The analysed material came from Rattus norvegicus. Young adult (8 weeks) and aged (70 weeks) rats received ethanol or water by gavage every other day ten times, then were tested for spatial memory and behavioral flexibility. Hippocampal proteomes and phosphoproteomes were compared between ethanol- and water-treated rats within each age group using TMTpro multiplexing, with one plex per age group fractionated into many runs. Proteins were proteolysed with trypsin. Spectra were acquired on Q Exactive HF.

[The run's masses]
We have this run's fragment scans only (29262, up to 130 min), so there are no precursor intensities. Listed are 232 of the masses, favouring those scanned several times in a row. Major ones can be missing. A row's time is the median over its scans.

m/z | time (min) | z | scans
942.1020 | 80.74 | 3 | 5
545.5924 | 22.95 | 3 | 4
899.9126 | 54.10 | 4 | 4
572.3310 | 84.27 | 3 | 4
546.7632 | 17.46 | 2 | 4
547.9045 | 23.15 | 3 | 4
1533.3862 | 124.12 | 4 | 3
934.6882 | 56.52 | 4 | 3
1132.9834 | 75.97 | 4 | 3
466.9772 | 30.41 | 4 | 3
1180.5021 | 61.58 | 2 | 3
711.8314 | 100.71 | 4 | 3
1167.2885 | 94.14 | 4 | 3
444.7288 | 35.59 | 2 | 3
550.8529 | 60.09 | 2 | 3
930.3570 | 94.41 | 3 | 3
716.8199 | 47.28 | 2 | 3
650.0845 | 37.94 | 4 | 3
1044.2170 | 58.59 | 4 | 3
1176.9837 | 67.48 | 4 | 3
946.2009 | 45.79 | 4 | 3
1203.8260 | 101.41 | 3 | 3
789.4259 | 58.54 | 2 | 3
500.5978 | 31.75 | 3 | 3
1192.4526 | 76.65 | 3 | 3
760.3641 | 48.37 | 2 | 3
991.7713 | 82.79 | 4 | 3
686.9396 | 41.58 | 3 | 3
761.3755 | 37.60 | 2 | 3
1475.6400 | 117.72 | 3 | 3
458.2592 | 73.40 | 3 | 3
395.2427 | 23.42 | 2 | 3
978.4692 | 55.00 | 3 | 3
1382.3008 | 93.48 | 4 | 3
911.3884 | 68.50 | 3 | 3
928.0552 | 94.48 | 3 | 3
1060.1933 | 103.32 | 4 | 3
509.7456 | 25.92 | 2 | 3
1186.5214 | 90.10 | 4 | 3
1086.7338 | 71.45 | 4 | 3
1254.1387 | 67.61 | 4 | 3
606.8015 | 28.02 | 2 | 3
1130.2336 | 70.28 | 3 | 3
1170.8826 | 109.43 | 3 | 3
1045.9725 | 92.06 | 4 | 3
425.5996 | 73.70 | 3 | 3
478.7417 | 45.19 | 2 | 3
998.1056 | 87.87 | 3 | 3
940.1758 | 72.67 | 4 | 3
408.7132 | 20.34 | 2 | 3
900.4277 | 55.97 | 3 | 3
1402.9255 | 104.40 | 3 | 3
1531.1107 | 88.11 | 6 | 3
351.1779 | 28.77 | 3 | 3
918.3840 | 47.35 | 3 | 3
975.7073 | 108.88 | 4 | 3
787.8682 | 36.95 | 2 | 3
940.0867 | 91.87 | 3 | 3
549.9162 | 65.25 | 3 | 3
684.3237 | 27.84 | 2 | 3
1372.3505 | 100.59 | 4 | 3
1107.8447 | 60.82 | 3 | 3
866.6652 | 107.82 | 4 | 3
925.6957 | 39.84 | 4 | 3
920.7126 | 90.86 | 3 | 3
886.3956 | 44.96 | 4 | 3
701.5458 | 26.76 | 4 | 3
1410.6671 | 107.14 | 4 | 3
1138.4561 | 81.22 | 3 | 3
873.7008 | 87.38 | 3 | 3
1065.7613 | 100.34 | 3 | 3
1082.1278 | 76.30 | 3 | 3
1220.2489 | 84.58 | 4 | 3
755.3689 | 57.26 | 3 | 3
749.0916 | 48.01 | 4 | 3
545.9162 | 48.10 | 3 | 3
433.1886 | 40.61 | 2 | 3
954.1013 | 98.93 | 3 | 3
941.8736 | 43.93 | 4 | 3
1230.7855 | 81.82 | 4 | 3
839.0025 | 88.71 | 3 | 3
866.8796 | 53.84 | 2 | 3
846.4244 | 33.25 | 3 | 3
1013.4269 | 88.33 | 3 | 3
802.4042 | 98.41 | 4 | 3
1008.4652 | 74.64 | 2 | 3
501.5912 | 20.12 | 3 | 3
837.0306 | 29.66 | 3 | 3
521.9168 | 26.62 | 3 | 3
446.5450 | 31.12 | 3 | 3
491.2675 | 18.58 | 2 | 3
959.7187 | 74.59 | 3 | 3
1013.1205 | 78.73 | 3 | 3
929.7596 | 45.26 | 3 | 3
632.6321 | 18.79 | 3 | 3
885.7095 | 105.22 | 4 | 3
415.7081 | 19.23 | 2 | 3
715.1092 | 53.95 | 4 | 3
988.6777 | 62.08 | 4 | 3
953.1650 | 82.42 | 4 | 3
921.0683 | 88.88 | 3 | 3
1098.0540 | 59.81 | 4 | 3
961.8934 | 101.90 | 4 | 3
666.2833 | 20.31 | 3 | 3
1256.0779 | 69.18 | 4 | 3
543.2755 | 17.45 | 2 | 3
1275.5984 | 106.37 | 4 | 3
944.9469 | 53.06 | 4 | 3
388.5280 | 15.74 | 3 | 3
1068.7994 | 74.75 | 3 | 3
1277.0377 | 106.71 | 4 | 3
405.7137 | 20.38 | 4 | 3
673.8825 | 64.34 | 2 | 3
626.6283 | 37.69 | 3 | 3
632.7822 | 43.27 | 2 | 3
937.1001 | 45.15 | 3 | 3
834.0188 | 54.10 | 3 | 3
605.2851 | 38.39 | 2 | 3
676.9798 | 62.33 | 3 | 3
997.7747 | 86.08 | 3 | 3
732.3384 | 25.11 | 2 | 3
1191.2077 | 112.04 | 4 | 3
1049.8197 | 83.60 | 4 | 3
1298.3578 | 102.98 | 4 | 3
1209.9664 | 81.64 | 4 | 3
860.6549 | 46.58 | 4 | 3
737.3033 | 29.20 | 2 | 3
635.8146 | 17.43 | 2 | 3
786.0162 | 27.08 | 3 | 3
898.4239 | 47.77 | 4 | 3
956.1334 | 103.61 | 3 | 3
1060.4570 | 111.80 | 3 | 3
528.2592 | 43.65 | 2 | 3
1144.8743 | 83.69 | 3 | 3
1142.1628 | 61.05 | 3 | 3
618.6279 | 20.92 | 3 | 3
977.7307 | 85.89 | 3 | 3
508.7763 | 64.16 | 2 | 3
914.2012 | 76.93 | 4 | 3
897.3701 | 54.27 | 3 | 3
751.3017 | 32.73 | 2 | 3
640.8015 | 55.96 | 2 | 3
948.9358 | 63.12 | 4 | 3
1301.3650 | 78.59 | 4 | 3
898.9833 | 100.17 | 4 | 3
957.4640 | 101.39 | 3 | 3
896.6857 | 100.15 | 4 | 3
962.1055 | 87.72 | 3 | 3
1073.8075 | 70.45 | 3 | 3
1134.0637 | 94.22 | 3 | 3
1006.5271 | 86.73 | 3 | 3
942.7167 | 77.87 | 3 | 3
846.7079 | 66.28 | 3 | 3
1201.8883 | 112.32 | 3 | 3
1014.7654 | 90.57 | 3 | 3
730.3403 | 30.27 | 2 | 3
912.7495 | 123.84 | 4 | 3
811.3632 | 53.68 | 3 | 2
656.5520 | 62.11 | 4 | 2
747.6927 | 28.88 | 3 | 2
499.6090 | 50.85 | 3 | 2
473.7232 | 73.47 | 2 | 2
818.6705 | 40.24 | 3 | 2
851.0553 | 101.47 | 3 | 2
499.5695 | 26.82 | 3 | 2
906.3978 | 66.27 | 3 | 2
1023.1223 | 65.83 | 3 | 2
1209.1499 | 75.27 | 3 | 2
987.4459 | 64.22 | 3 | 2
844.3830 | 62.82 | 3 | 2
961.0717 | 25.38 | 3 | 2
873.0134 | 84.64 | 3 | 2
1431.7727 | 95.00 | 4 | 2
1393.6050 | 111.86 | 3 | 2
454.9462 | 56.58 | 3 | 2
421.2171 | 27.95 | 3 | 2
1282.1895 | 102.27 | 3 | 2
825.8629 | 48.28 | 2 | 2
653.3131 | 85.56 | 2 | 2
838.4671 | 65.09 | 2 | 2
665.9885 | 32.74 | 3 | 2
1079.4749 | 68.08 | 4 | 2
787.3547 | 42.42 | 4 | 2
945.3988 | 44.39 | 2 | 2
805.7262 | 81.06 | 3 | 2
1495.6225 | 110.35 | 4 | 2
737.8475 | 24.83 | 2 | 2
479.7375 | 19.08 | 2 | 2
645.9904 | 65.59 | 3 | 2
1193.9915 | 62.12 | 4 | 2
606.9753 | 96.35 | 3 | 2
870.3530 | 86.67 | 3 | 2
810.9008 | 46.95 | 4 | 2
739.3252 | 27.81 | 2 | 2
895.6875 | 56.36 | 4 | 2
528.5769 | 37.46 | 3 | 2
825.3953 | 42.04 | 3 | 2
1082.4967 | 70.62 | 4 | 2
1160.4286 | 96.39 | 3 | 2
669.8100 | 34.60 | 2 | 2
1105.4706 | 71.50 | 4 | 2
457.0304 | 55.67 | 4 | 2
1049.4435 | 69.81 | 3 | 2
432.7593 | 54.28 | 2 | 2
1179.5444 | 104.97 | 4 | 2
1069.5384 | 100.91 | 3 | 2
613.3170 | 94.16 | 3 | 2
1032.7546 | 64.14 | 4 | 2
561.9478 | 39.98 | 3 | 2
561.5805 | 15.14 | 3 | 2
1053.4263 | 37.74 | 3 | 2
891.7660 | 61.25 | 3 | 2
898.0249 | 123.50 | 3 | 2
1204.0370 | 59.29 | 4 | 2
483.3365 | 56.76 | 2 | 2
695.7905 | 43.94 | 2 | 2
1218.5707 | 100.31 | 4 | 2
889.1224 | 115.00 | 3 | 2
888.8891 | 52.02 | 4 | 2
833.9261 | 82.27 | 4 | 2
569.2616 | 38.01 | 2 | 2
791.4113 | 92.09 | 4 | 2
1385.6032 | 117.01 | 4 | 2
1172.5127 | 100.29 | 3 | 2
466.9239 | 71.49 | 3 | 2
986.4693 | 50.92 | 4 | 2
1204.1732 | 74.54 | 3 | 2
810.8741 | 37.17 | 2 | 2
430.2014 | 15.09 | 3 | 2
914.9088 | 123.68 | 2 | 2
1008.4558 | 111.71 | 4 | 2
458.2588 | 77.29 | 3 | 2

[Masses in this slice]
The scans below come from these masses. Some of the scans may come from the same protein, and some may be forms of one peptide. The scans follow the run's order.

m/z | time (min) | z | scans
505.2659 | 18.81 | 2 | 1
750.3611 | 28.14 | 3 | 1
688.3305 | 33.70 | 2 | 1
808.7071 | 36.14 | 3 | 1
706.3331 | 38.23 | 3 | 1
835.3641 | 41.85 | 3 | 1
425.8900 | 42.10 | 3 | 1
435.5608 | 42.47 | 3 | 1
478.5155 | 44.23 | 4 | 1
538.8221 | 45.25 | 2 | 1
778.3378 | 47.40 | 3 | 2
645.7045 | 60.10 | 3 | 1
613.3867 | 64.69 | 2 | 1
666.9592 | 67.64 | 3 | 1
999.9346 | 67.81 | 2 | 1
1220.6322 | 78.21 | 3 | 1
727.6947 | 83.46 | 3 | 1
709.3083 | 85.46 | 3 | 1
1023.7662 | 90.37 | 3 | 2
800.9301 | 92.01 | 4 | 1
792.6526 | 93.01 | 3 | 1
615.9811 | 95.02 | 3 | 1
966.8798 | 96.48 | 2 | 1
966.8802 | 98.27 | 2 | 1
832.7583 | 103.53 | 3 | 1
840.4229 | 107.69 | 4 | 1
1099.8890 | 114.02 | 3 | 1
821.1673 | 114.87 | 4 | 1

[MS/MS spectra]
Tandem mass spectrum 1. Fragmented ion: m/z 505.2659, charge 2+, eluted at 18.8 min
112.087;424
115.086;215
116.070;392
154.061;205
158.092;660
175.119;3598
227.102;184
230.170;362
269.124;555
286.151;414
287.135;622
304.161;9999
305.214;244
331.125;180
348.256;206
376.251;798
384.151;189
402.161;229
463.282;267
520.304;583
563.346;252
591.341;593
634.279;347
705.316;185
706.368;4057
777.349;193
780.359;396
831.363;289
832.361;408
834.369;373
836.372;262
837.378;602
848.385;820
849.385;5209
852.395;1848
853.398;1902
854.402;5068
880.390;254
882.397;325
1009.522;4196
Peaks accounted for:
304.161: y2
1009.522: precursor
706.368: b5
175.119: y1
376.251: b1
158.092: y1-NH3
287.135: y2-NH3
591.341: b4
520.304: b3
112.087: R-NH3 immonium
286.151: y2-H2O
634.279: y6
463.282: b2
563.346: a4
305.214: cleaved tag
402.161: y3-NH3
348.256: a1
331.125: int(SGAD)
Candidate peptides:
  (+304.21)-ASGADER (99%)
Protein: Microtubule-associated protein 6 (Map6, Q63560)

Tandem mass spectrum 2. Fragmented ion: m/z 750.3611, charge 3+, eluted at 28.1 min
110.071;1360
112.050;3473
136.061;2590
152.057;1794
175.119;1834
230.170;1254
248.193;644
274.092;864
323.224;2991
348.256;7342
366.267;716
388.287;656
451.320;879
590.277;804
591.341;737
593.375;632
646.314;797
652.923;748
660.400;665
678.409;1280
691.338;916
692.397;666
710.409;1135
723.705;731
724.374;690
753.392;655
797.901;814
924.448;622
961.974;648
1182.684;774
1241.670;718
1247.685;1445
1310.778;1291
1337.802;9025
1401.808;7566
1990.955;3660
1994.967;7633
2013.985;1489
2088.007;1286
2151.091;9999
Peaks accounted for: no assignments
Candidate peptides: no peptide assigned

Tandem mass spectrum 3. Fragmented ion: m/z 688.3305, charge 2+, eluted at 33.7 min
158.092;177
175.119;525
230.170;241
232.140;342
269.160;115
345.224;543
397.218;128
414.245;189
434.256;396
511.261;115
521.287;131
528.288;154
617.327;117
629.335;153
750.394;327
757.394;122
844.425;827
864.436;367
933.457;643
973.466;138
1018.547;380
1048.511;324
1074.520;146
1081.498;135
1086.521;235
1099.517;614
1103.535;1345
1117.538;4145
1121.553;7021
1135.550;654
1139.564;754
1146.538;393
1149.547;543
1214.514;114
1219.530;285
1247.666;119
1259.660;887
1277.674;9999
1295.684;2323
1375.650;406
Peaks accounted for:
844.425: y8-H3PO4
933.457: b6-H3PO4
345.224: y3
175.119: y1
1375.650: precursor
434.256: b1
864.436: b5
232.140: y2
750.394: b4
414.245: y4-H3PO4
158.092: y1-NH3
528.288: y5-H3PO4
629.335: y6-H3PO4
521.287: b2
757.394: y7-H3PO4
Candidate peptides:
  (+304.21)-ESQTNS(+79.97)LGR (90%)
Protein: Rho guanine nucleotide exchange factor 25 (Arhgef25, Q6P720)

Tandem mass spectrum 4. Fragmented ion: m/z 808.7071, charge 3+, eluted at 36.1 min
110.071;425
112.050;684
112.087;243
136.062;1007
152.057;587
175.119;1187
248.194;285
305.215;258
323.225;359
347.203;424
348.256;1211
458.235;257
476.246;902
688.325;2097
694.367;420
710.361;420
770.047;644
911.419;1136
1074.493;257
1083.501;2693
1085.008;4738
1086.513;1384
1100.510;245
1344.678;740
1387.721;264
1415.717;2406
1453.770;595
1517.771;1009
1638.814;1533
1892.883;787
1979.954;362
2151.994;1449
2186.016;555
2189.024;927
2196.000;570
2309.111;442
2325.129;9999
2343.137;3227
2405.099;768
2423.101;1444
Peaks accounted for:
1415.717: b13
688.325: y6
1638.814: b16-H3PO4
175.119: y1
911.419: y9-H3PO4
476.246: y4
1892.883: y21-H3PO4
1344.678: b12
347.203: y3
1387.721: a13
305.215: cleaved tag
458.235: y4-H2O
112.087: R-NH3 immonium
Candidate peptides:
  (+304.21)-EERPGAAGGGASAPGS(+79.97)PDETAR (90%)
Protein: Protocadherin-8 (Pcdh8, D3ZE55)

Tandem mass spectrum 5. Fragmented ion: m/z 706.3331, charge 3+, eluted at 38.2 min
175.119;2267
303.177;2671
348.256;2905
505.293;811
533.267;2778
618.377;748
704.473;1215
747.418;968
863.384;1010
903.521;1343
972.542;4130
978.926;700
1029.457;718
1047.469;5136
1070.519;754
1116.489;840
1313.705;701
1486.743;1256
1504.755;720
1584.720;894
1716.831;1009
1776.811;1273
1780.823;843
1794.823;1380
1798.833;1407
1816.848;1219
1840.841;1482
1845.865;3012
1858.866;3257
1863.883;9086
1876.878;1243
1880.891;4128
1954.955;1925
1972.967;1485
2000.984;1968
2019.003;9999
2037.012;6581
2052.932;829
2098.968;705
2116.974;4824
Peaks accounted for:
1047.469: y9
2116.974: precursor
972.542: b6-H3PO4
348.256: a1
533.267: y4
303.177: y2
175.119: y1
903.521: b5
1486.743: b11-H3PO4
863.384: y7
1716.831: b13-H3PO4
747.418: b4
1584.720: b11
1116.489: y10-H3PO4
505.293: b2
1070.519: b6
618.377: b3
1029.457: y9-H2O
Candidate peptides:
  (+304.21)-AELERS(+79.97)PSSQDTEQR (99%)
Protein: Torsin-1A-interacting protein 2 (Tor1aip2, Q6P752)

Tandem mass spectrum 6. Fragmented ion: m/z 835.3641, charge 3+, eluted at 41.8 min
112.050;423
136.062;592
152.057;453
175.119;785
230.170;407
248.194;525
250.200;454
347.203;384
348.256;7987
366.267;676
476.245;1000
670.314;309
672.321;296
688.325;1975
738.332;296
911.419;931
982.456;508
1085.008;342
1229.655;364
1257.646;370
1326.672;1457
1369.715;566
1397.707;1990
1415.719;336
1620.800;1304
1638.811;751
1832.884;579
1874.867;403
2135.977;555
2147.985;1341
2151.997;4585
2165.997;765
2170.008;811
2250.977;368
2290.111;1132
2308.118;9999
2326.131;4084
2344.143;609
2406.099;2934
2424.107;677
Relative to scan 4, this peptide measures about 79.97 Da heavier. Shared peaks include that scan's y1, y3, y4 and y6.
Peaks accounted for:
1397.707: b13-H3PO4
688.325: y6
1326.672: b12-H3PO4
476.245: y4
911.419: y9-H3PO4
175.119: y1
982.456: y10-H3PO4
347.203: y3
1257.646: b11
1229.655: a11
670.314: y6-H2O
Candidate peptides:
  (+304.21)-EERPGAAGGGAS(+79.97)APGS(+79.97)PDETAR (90%)
Protein: Protocadherin-8 (Pcdh8, D3ZE55)

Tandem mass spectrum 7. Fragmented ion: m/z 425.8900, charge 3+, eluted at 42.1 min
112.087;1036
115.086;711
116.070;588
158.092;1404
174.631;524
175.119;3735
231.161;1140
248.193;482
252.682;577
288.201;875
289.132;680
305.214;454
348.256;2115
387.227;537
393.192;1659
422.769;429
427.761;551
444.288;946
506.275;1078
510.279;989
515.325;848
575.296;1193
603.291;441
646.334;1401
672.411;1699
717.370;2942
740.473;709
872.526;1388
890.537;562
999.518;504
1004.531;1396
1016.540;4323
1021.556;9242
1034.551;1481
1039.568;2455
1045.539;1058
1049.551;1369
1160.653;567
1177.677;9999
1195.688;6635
Peaks accounted for:
175.119: y1
717.370: y7-H3PO4
672.411: b4-H3PO4
393.192: y3
158.092: y1-NH3
646.334: y6-H3PO4
872.526: b6-H3PO4
575.296: y5-H3PO4
231.161: b1(2+)
506.275: y4
112.087: R-NH3 immonium
515.325: b2-NH3
289.132: y2-NH3
305.214: cleaved tag
Candidate peptides:
  (+304.21)-RAAS(+79.97)LSMR (99%)
Protein: Bnip3l protein (Bnip3l, Q66HQ4)

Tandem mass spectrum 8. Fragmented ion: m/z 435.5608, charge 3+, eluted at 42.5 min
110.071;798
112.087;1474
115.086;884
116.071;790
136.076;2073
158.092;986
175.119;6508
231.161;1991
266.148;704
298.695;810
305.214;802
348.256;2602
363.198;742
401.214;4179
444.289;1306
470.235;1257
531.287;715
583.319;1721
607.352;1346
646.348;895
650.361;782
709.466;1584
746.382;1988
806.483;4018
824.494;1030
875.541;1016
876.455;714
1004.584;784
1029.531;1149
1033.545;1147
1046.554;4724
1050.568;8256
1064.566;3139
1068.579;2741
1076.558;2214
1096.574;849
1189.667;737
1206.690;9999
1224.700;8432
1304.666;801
Peaks accounted for:
175.119: y1
401.214: y3
806.483: b4-H3PO4
136.076: Y immonium
231.161: b1(2+)
746.382: y6-H3PO4
583.319: y5-H3PO4
709.466: a3
112.087: R-NH3 immonium
607.352: b2-NH3
470.235: y4-H3PO4
158.092: y1-NH3
305.214: cleaved tag
1304.666: precursor
Candidate peptides:
  (+304.21)-RYLS(+79.97)PER (95%)
Protein: EMAP like 2 (Eml2, A0A8I6AQQ2)

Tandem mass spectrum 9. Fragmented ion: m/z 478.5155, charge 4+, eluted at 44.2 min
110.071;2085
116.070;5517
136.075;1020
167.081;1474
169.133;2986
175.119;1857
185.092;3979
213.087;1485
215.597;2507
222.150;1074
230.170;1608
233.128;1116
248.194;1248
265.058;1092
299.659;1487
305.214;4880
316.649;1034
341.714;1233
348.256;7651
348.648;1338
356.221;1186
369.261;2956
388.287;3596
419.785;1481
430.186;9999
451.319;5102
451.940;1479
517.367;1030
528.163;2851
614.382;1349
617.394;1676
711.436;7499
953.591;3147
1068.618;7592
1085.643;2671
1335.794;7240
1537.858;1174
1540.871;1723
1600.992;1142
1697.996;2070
Peaks accounted for:
1068.618: b4
116.070: y1
305.214: cleaved tag
185.092: y2-H3PO4
953.591: b3
369.261: b1(2+)
1697.996: b7-H3PO4
617.394: y3-H3PO4
419.785: b2(2+)
265.058: y2-H2O
Candidate peptides:
  (+304.21)-K(+304.21)TDDQK(+304.21)S(+79.97)P (99%)
Protein: G-protein coupled receptor-associated sorting protein 1 (Gprasp1, Q920R4)

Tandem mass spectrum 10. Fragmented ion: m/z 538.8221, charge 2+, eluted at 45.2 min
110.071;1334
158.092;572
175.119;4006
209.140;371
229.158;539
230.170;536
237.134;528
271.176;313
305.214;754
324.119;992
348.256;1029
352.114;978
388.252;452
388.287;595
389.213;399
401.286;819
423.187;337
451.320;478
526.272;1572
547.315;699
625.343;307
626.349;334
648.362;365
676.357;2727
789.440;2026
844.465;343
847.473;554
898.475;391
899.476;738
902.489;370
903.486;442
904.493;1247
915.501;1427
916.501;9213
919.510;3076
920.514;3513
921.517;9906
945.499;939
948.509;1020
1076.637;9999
Peaks accounted for:
1076.637: precursor
175.119: y1
676.357: b4
789.440: b5
401.286: y3
305.214: cleaved tag
547.315: b3
158.092: y1-NH3
648.362: a4
271.176: y2-NH3
Candidate peptides:
  (+304.21)-GGQELIR (95%)
Protein: Intercellular adhesion molecule 5 (Icam5, D4A435)

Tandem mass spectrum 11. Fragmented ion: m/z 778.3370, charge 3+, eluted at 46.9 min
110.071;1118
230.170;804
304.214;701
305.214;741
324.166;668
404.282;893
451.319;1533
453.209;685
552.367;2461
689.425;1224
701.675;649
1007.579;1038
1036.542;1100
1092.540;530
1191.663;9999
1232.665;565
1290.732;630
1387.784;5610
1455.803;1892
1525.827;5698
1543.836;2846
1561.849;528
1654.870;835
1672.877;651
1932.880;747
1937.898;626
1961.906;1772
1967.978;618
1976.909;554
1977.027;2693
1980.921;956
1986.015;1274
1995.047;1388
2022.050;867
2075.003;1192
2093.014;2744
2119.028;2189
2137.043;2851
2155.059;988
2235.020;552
Peaks accounted for:
552.367: y2
451.319: y1
689.425: y3
110.071: H immonium
404.282: b1
305.214: cleaved tag
1092.540: y6
Candidate peptides:
  (+304.21)-VES(+79.97)TS(+79.97)GSEC(+57.02)ENHTK(+304.21) (25%)
  (+304.21)-VES(+79.97)TSGS(+79.97)EC(+57.02)ENHTK(+304.21) (20%)
  (+304.21)-VES(+79.97)T(+79.97)SGSEC(+57.02)ENHTK(+304.21) (15%)
  (+304.21)-VESTS(+79.97)GS(+79.97)EC(+57.02)ENHTK(+304.21) (15%)
  something else (25%)
These differ only in where the modification sits.
Protein: G-protein coupled receptor-associated sorting protein 1 (Gprasp1, Q920R4), if the peptide is right

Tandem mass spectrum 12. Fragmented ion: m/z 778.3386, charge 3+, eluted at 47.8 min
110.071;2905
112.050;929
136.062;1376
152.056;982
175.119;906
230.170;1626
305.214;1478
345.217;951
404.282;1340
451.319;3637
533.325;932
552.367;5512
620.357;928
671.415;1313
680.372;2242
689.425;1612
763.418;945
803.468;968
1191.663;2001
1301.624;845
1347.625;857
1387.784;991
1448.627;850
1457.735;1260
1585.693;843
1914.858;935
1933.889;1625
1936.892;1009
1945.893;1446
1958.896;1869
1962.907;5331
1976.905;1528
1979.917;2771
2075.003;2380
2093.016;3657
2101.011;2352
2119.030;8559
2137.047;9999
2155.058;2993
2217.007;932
Peaks accounted for:
552.367: y2
451.319: y1
110.071: H immonium
689.425: y3
305.214: cleaved tag
404.282: b1
671.415: y3-H2O
803.468: y4
345.217: y3(2+)
533.325: b2
620.357: b3
1347.625: y9-H3PO4
Candidate peptides:
  (+304.21)-VESTS(+79.97)GS(+79.97)EC(+57.02)ENHTK(+304.21) (50%)
  (+304.21)-VEST(+79.97)SGS(+79.97)EC(+57.02)ENHTK(+304.21) (30%)
  (+304.21)-VEST(+79.97)S(+79.97)GSEC(+57.02)ENHTK(+304.21) (15%)
These differ only in where the modification sits.
Protein: G-protein coupled receptor-associated sorting protein 1 (Gprasp1, Q920R4)

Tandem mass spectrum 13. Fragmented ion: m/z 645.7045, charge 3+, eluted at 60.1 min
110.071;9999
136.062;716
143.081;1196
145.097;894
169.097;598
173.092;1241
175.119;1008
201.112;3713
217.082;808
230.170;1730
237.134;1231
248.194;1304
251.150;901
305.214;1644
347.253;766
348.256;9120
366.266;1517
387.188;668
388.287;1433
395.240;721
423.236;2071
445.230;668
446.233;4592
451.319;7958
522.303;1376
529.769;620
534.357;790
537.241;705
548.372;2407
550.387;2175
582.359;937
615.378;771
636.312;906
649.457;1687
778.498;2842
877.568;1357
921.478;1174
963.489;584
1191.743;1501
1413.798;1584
Peaks accounted for:
110.071: H immonium
451.319: y1
778.498: y4
550.387: y2
423.236: b4
649.457: y3
305.214: cleaved tag
1413.798: y11
522.303: b5
877.568: y5
173.092: b2
237.134: int(HV)
143.081: int(AA)
921.478: b10
251.150: int(LH)
145.097: a2
395.240: a4
529.769: b11(2+)
Candidate peptides:
  TALHVAAAEGHVEVVK(+304.21) (99%)
Protein: Glutaminase kidney isoform, mitochondrial (Gls, P13264)

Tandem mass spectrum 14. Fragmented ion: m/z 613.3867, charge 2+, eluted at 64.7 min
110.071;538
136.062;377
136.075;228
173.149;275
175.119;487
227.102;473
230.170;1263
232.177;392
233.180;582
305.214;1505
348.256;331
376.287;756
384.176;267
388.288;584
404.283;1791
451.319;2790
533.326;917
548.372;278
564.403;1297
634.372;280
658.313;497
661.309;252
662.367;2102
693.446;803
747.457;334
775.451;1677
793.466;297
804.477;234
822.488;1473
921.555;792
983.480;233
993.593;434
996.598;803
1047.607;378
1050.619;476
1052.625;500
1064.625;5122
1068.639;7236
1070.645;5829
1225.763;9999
Peaks accounted for: no assignments
Candidate peptides: unassigned

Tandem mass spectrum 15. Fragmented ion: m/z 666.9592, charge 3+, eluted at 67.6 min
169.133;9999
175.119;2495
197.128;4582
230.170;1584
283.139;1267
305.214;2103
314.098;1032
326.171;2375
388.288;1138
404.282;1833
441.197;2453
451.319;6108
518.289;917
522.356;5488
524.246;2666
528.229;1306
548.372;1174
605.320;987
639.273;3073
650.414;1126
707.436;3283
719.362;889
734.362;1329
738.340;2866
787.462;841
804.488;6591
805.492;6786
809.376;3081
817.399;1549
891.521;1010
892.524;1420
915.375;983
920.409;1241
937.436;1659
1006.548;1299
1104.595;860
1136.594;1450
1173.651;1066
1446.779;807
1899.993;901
Peaks accounted for:
809.376: y7
639.273: y5
738.340: y6
524.246: y4
175.119: y1
305.214: cleaved tag
937.436: y8
734.362: b5-H3PO4
920.409: y8-NH3
605.320: b4-H3PO4
915.375: b6-H2O
518.289: b3-H3PO4
Candidate peptides:
  (+304.21)-SS(+79.97)GSETEQAVDFSDR (45%)
  (+304.21)-SSGS(+79.97)ETEQAVDFSDR (30%)
  (+304.21)-S(+79.97)SGSETEQAVDFSDR (25%)
These differ only in where the modification sits.
Protein: Histone acetyltransferase KAT7 (Kat7, Q810T5)

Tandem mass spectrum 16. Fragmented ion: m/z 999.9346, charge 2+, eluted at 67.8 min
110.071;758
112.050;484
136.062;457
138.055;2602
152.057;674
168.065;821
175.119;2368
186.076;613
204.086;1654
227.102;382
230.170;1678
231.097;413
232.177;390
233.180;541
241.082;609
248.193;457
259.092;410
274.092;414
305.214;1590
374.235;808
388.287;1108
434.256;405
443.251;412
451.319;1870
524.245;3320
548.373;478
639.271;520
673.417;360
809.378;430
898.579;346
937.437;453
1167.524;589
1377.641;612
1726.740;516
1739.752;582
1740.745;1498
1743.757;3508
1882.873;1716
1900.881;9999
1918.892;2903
Peaks accounted for:
524.245: y4
175.119: y1
305.214: cleaved tag
1377.641: b11-H3PO4
1167.524: y10
639.271: y5
937.437: y8
809.378: y7
Candidate peptides:
  (+304.21)-S(+79.97)SGSETEQAVDFSDR (70%)
  (+304.21)-SSGS(+79.97)ETEQAVDFSDR (10%)
  (+304.21)-SS(+79.97)GSETEQAVDFSDR (10%)
These differ only in where the modification sits.
Protein: Histone acetyltransferase KAT7 (Kat7, Q810T5)

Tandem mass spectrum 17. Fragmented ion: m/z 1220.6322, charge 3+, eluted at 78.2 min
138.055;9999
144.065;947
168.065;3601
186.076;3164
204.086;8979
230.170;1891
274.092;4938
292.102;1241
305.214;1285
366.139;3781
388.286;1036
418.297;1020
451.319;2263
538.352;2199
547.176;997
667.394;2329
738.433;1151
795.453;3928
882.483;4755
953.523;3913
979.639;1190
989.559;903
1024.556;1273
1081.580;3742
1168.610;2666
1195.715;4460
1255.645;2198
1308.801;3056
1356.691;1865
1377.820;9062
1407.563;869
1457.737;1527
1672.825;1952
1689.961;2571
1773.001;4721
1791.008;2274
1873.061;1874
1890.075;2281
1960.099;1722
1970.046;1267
Peaks accounted for:
1377.820: b7-H3PO4
882.483: y6
1195.715: b5
795.453: y5
953.523: y7
1081.580: y9
1308.801: b6
1168.610: y10
1689.961: b10-H3PO4
667.394: y3
1890.075: b12-H3PO4
1791.008: b11-H3PO4
451.319: y1
538.352: y2
1255.645: y11
1672.825: y15
1356.691: y12
1457.737: y13
305.214: cleaved tag
1024.556: y8
1970.046: b12-H2O
979.639: b3
738.433: y4
418.297: b1
Candidate peptides:
  (+304.21)-IK(+304.21)ESEIS(+79.97)PTNTVSQTTSSGAASGAESK(+304.21) (95%)
Protein: Adenomatous polyposis coli protein (Apc, P70478)

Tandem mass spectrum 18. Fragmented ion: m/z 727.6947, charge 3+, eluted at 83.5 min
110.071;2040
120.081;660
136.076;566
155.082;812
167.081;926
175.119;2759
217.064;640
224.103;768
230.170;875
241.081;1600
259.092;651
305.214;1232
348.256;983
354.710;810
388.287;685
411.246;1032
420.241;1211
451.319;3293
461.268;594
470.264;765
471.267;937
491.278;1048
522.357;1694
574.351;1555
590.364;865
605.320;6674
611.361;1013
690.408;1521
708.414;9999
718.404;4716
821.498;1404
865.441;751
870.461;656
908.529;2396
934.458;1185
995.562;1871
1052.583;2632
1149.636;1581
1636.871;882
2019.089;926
Peaks accounted for:
708.414: y6
605.320: b3
718.404: b4
175.119: y1
1052.583: y10
908.529: y8
110.071: H immonium
995.562: y9
1149.636: y11
690.408: y6-H2O
821.498: y7
305.214: cleaved tag
420.241: b1
934.458: b6-H3PO4
491.278: b2
411.246: y3
611.361: y5
155.082: int(PG)
354.710: y6(2+)
865.441: b5
Candidate peptides:
  (+304.21)-DANIM(+15.99)S(+79.97)PGSSLPSLHVR (99%)
Protein: Adenomatous polyposis coli protein (Apc, P70478)

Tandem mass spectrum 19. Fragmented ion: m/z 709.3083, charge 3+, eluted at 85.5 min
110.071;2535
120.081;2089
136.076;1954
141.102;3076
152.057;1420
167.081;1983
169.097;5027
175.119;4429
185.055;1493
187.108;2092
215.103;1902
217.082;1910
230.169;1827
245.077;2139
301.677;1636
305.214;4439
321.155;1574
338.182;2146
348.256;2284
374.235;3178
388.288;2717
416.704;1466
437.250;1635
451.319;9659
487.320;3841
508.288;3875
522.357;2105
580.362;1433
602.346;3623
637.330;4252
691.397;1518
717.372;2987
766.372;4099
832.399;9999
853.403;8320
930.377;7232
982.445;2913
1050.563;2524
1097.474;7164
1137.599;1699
Peaks accounted for:
832.399: b5-H3PO4
853.403: y7
930.377: b5
1097.474: y9
305.214: cleaved tag
175.119: y1
637.330: y5
766.372: y6
508.288: y4
487.320: b2-H3PO4
602.346: b3-H3PO4
717.372: b4-H3PO4
982.445: y8
338.182: y2
245.077: int(DE)
187.108: int(DV-CO)
136.076: Y immonium
217.082: int(ES)
215.103: int(DV)
437.250: y3
321.155: y2-NH3
Candidate peptides:
  (+304.21)-S(+79.97)IDDDVDESEEAVYR (99%)
Protein: Sorting nexin 29 (Tnfrsf17, D3ZKQ8)

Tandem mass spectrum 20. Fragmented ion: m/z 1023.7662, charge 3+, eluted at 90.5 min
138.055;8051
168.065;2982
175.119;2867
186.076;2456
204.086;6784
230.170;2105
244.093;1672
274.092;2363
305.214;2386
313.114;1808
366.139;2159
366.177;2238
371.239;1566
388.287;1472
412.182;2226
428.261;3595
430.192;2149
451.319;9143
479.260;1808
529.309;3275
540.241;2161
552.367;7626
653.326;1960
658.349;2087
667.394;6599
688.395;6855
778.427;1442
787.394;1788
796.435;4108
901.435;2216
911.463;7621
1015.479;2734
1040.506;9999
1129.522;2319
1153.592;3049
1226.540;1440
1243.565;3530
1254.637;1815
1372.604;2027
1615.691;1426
Peaks accounted for:
688.395: b4-H3PO4
428.261: y4
1243.565: y11
529.309: y5
175.119: y1
1015.479: y9
305.214: cleaved tag
1129.522: y10
901.435: y8
658.349: y6
1372.604: y12
787.394: y7
371.239: y3
1226.540: y11-NH3
1615.691: y14
Candidate peptides:
  (+304.21)-NSS(+79.97)LSS(+79.97)LSDVDQENNNNEETGPVR (15%)
  (+304.21)-NSS(+79.97)LS(+79.97)SLSDVDQENNNNEETGPVR (15%)
  (+304.21)-NS(+79.97)SLSS(+79.97)LSDVDQENNNNEETGPVR (15%)
  (+304.21)-NS(+79.97)SLS(+79.97)SLSDVDQENNNNEETGPVR (15%)
  something else (40%)
These differ only in where the modification sits.
Protein: Adenomatous polyposis coli protein (Apc, P70478), if the peptide is right

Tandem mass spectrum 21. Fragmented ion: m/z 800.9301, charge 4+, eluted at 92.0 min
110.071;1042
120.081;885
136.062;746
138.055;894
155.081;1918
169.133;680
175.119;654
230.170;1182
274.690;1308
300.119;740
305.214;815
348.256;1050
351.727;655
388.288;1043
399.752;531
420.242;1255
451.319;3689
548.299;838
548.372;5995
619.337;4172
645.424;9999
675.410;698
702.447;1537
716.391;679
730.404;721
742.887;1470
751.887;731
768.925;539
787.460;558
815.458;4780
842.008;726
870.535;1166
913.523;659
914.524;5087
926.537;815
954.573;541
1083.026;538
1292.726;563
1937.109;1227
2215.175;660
Peaks accounted for:
645.424: y3
548.372: y2
914.524: b6
815.458: b5
619.337: b3
451.319: y1
155.081: int(PG)
702.447: y4
274.690: y2(2+)
420.242: b1
870.535: y6
548.299: b2
305.214: cleaved tag
842.008: b11-H3PO4(2+)
716.391: b4
351.727: y4(2+)
787.460: a5
Candidate peptides:
  (+304.21)-DQAPVVPGS(+79.97)LK(+304.21)GQS(+79.97)PTAPGPPK(+304.21) (85%)
  (+304.21)-DQAPVVPGS(+79.97)LK(+304.21)GQSPT(+79.97)APGPPK(+304.21) (10%)
These differ only in where the modification sits.
Protein: Microtubule-associated protein 6 (Map6, Q63560)

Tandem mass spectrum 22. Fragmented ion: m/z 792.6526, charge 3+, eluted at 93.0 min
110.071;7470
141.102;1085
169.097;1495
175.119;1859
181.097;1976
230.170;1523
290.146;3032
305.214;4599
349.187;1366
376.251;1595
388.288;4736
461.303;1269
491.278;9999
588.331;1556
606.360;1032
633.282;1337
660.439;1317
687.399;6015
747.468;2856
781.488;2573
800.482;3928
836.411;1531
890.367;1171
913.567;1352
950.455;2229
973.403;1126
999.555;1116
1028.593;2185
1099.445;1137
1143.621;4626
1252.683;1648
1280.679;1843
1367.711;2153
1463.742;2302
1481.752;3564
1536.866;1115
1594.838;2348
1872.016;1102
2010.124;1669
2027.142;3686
Peaks accounted for:
305.214: cleaved tag
290.146: y2
950.455: b5
175.119: y1
836.411: b4
633.282: y5
890.367: y8-H3PO4
606.360: b2
Candidate peptides:
  (+42.01)-MK(+304.21)DDNLS(+79.97)GTS(+79.97)GMEVDDR (65%)
  (+42.01)-MK(+304.21)DDNLSGT(+79.97)S(+79.97)GMEVDDR (20%)
  something else (15%)
These differ only in where the modification sits.
Protein: a variant or close relative of EMAP like 2 (Eml2, A0A8I6AQQ2)

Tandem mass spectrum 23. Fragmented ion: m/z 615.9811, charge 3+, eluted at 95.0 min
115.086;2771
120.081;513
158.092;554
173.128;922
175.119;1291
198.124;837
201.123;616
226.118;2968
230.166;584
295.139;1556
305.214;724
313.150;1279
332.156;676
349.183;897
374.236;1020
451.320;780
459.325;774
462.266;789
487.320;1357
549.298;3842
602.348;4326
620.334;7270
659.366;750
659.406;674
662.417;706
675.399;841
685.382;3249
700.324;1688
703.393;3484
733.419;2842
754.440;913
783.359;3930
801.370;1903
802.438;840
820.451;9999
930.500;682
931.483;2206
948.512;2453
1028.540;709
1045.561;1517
Peaks accounted for:
820.451: y8
620.334: y6
602.348: b3-H3PO4
783.359: b4-H2O
549.298: y5
703.393: b4-H3PO4
226.118: int(PQ)
733.419: y7
948.512: y9
931.483: y9-NH3
801.370: b4
700.324: b3
295.139: int(PQS-H2O)
1045.561: y10
487.320: b2-H3PO4
175.119: y1
313.150: int(PQS)
173.128: int(SL-CO)
349.183: y3
802.438: y8-H2O
198.124: int(PQ-CO)
462.266: y4
305.214: cleaved tag
1028.540: y10-NH3
930.500: y9-H2O
332.156: y3-NH3
201.123: int(SL)
158.092: y1-NH3
Candidate peptides:
  (+304.21)-S(+79.97)LDTPQSLASLSSR (99%)
Protein: WWC family member 3 (Wwc3, M0R8P6)

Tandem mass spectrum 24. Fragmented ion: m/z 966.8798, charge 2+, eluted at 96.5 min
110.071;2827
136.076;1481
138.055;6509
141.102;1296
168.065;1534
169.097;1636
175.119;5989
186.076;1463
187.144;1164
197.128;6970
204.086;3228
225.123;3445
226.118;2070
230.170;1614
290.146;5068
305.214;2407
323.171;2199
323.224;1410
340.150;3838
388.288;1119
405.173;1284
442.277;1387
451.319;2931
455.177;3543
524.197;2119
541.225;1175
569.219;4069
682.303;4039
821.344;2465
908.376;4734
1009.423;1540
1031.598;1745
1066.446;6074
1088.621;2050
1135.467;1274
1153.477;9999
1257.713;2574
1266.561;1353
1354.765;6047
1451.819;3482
Peaks accounted for:
1153.477: y11
1066.446: y10
175.119: y1
290.146: y2
908.376: y8
569.219: b5-H3PO4
682.303: b6-H3PO4
340.150: b3-H3PO4
455.177: b4-H3PO4
225.123: b2-H3PO4
821.344: y7
1009.423: y9
1266.561: y12
405.173: y3
1135.467: y11-H2O
Candidate peptides:
  (+42.01)-S(+79.97)LDDNLSGTSGMEVDDR (99%)
Protein: EMAP like 2 (Eml2, A0A8I6AQQ2)

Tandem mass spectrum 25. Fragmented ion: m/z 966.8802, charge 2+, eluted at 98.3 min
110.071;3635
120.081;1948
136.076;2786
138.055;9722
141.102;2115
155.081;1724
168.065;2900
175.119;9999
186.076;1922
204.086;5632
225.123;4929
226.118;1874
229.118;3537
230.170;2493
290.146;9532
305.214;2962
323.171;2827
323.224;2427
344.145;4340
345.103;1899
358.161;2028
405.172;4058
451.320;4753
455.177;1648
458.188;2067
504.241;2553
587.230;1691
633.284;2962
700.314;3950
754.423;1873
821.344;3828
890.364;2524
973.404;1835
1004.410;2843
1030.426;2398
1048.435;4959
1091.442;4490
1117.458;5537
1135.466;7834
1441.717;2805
Same precursor as scan 24, but 2 min later. A modification may sit on another residue here, which would move the fragments between the two sites. Recurring here: scan 24's y1, y2, y3 and y7.
Peaks accounted for:
175.119: y1
290.146: y2
1135.466: y11-H3PO4
1048.435: y10-H3PO4
225.123: b2-H2O
344.145: int(LDD)
405.172: y3
700.314: b6
821.344: y7
229.118: int(LD)
633.284: y5
504.241: y4
890.364: y8-H3PO4
458.188: int(LDDN)
358.161: b3
345.103: int(DDN)
587.230: b5
455.177: b4-H2O
Candidate peptides:
  (+42.01)-SLDDNLSGTS(+79.97)GMEVDDR (95%)
Protein: EMAP like 2 (Eml2, A0A8I6AQQ2)

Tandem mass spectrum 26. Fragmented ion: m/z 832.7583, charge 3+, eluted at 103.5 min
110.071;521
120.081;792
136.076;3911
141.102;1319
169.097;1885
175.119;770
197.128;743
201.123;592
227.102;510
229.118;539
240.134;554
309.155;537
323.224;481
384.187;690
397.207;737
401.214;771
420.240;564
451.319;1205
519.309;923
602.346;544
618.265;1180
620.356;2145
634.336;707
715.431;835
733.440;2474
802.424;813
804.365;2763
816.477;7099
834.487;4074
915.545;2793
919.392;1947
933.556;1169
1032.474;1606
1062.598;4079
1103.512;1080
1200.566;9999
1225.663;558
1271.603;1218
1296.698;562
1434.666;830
Peaks accounted for:
1200.566: y11
816.477: b5-H2O
1062.598: b7
834.487: b5
136.076: Y immonium
915.545: b6-H2O
804.365: y7
733.440: b4
620.356: b3
919.392: y8
169.097: int(AP)
1032.474: y9
141.102: int(AP-CO)
1271.603: y12
618.265: y5
933.556: b6
1103.512: y10
519.309: b2
715.431: b4-H2O
1434.666: y13
401.214: y3
175.119: y1
397.207: int(PALD)
384.187: y3-NH3
201.123: int(VT)
420.240: b1
1296.698: b9
1225.663: b8
240.134: int(APA)
602.346: b3-H2O
229.118: int(VE)
227.102: int(PE)
Candidate peptides:
  (+304.21)-DVTLTVEYAPALDSVGC(+57.02)PER (99%)
Protein: Intercellular adhesion molecule 5 (Icam5, D4A435)

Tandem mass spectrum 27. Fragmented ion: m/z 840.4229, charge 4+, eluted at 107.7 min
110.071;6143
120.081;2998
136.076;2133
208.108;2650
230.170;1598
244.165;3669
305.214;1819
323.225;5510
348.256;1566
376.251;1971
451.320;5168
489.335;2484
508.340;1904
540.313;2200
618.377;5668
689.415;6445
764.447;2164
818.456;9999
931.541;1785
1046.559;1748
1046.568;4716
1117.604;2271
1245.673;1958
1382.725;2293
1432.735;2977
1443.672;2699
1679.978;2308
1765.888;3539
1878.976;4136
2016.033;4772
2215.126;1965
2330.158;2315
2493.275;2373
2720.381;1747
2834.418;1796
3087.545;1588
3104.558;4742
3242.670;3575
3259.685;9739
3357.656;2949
Peaks accounted for:
818.456: b5
689.415: b4
110.071: H immonium
618.377: b3
451.320: y1
2016.033: y15-H3PO4
1046.568: b7
1878.976: y14-H3PO4
1765.888: y13-H3PO4
120.081: F immonium
489.335: b2
2330.158: y18-H3PO4
1382.725: b10
1117.604: b8
376.251: b1
2215.126: y17-H3PO4
1245.673: b9
305.214: cleaved tag
931.541: b6
348.256: a1
Candidate peptides:
  (+304.21)-ALEAELDAQHLSETFDNIDNLS(+79.97)PK(+304.21) (90%)
Protein: Adenomatous polyposis coli protein (Apc, P70478)

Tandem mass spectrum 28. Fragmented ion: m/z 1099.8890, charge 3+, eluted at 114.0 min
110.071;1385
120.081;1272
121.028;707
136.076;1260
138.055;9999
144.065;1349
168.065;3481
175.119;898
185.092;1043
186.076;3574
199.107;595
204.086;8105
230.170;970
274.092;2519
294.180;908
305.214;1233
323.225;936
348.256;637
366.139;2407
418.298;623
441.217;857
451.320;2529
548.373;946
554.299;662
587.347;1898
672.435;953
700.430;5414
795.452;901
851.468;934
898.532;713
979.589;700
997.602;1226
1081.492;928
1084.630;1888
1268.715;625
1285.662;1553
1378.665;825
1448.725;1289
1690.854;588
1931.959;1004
Peaks accounted for:
700.430: b4
587.347: b3
1084.630: b8
110.071: H immonium
136.076: Y immonium
305.214: cleaved tag
997.602: b7
185.092: y2-H3PO4
1931.959: y18-H3PO4
672.435: a4
1081.492: y10-H3PO4
294.180: int(PPV)
441.217: int(PPVM(+15.99))
1378.665: y13-H3PO4
898.532: b6
979.589: b7-H2O
554.299: int(PPVM(+15.99)I)
1268.715: b10
Candidate peptides:
  (+304.21)-GPQLPTVSPSPPVM(+15.99)IPTVPHAEYIEGS(+79.97)P (85%)
  (+304.21)-GPQLPTVSPSPPVM(+15.99)IPT(+79.97)VPHAEYIEGSP (5%)
These differ only in where the modification sits.
Protein: Microtubule-associated protein 6 (Map6, Q63560)

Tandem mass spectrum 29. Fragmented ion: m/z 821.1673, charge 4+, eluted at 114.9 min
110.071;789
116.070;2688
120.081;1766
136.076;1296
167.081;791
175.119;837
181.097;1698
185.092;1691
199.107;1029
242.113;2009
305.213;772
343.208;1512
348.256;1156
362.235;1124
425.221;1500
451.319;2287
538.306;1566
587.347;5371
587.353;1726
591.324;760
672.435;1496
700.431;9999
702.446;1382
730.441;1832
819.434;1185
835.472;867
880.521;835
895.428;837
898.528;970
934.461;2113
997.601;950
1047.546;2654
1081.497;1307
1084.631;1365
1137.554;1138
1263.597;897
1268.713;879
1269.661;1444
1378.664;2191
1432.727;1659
Relative to scan 28, the neutral mass is about 16.01 Da lighter. Recurring here: scan 28's b3, b4, b6, b7, b8 and b10.
Peaks accounted for:
700.431: b4
587.347: b3
116.070: y1
1378.664: y13-H3PO4
242.113: y3-H3PO4
181.097: int(PT-H2O)
185.092: y2-H3PO4
538.306: int(PPVMI)
425.221: int(PPVM)
672.435: a4
1084.631: b8
1081.497: y10-H3PO4
136.076: Y immonium
362.235: b1
199.107: int(PT)
898.528: b6
997.601: b7
1268.713: b10
880.521: b6-H2O
110.071: H immonium
305.213: cleaved tag
Candidate peptides:
  (+304.21)-GPQLPTVSPSPPVMIPTVPHAEYIEGS(+79.97)P (90%)
Protein: Microtubule-associated protein 6 (Map6, Q63560)

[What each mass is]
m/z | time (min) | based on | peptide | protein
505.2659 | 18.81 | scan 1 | (+304.21)-ASGADER | Map6
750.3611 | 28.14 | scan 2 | no label | -
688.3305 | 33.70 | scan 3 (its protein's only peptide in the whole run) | (+304.21)-ESQTNS(+79.97)LGR | Arhgef25 (rests on one peptide)
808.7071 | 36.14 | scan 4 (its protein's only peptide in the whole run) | (+304.21)-EERPGAAGGGASAPGS(+79.97)PDETAR | Pcdh8 (rests on one peptide)
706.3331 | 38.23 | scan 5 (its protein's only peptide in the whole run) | (+304.21)-AELERS(+79.97)PSSQDTEQR | Tor1aip2 (rests on one peptide)
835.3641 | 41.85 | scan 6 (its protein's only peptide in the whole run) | (+304.21)-EERPGAAGGGAS(+79.97)APGS(+79.97)PDETAR | Pcdh8 (rests on one peptide)
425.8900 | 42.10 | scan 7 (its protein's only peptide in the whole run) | (+304.21)-RAAS(+79.97)LSMR | Bnip3l (rests on one peptide)
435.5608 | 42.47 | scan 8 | (+304.21)-RYLS(+79.97)PER | Eml2
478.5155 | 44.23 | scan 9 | (+304.21)-K(+304.21)TDDQK(+304.21)S(+79.97)P | Gprasp1
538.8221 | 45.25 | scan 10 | (+304.21)-GGQELIR | Icam5
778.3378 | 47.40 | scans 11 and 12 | (+304.21)-VESTS(+79.97)GS(+79.97)EC(+57.02)ENHTK(+304.21) (site uncertain) | Gprasp1
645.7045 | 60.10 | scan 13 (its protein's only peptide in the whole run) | TALHVAAAEGHVEVVK(+304.21) | Gls (rests on one peptide)
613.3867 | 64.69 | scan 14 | no label | -
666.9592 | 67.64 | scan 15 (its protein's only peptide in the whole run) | (+304.21)-SS(+79.97)GSETEQAVDFSDR (site uncertain) | Kat7 (rests on one peptide)
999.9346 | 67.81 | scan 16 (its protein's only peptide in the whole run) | (+304.21)-S(+79.97)SGSETEQAVDFSDR (site uncertain) | Kat7 (rests on one peptide)
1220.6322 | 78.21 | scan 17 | (+304.21)-IK(+304.21)ESEIS(+79.97)PTNTVSQTTSSGAASGAESK(+304.21) | Apc
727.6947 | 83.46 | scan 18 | (+304.21)-DANIM(+15.99)S(+79.97)PGSSLPSLHVR | Apc
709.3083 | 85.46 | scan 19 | (+304.21)-S(+79.97)IDDDVDESEEAVYR | Tnfrsf17
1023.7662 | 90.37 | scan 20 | (+304.21)-NSS(+79.97)LSS(+79.97)LSDVDQENNNNEETGPVR (only a guess) | Apc, if the peptide is right
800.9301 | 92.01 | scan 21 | (+304.21)-DQAPVVPGS(+79.97)LK(+304.21)GQS(+79.97)PTAPGPPK(+304.21) (site uncertain) | Map6
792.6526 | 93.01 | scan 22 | (+42.01)-MK(+304.21)DDNLS(+79.97)GTS(+79.97)GMEVDDR (site uncertain) | a variant or close relative of Eml2
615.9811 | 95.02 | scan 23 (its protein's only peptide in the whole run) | (+304.21)-S(+79.97)LDTPQSLASLSSR | Wwc3 (rests on one peptide)
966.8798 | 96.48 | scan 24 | (+42.01)-S(+79.97)LDDNLSGTSGMEVDDR | Eml2
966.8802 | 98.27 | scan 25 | (+42.01)-SLDDNLSGTS(+79.97)GMEVDDR | Eml2
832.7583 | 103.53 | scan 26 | (+304.21)-DVTLTVEYAPALDSVGC(+57.02)PER | Icam5
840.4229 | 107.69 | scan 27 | (+304.21)-ALEAELDAQHLSETFDNIDNLS(+79.97)PK(+304.21) | Apc
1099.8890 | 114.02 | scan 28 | (+304.21)-GPQLPTVSPSPPVM(+15.99)IPTVPHAEYIEGS(+79.97)P (site uncertain) | Map6
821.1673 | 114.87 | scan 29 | (+304.21)-GPQLPTVSPSPPVMIPTVPHAEYIEGS(+79.97)P | Map6

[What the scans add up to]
- Scans 1, 21, 28 and 29: 3 peptides of Microtubule-associated protein 6 (Map6, Q63560). These scans cover residues 411-417, 668-689 and 925-952 of its 952 residues.
- Scans 8, 22, 24 and 25: 3 peptides of EMAP like 2 (Eml2, A0A8I6AQQ2) or of its close relatives.
- Scans 9 and 12: 2 peptides of G-protein coupled receptor-associated sorting protein 1 (Gprasp1, Q920R4). These scans cover residues 291-304 and 1339-1346 of its 1346 residues. Scan 11 may belong here too.
- Scans 10 and 26: 2 peptides of Intercellular adhesion molecule 5 (Icam5, D4A435). These scans cover residues 160-166 and 482-501 of its 917 residues.
- Scans 17, 18 and 27: 3 peptides of Adenomatous polyposis coli protein (Apc, P70478). These scans cover residues 737-753, 757-780 and 2615-2641 of its 2842 residues. Scan 20 may belong here too.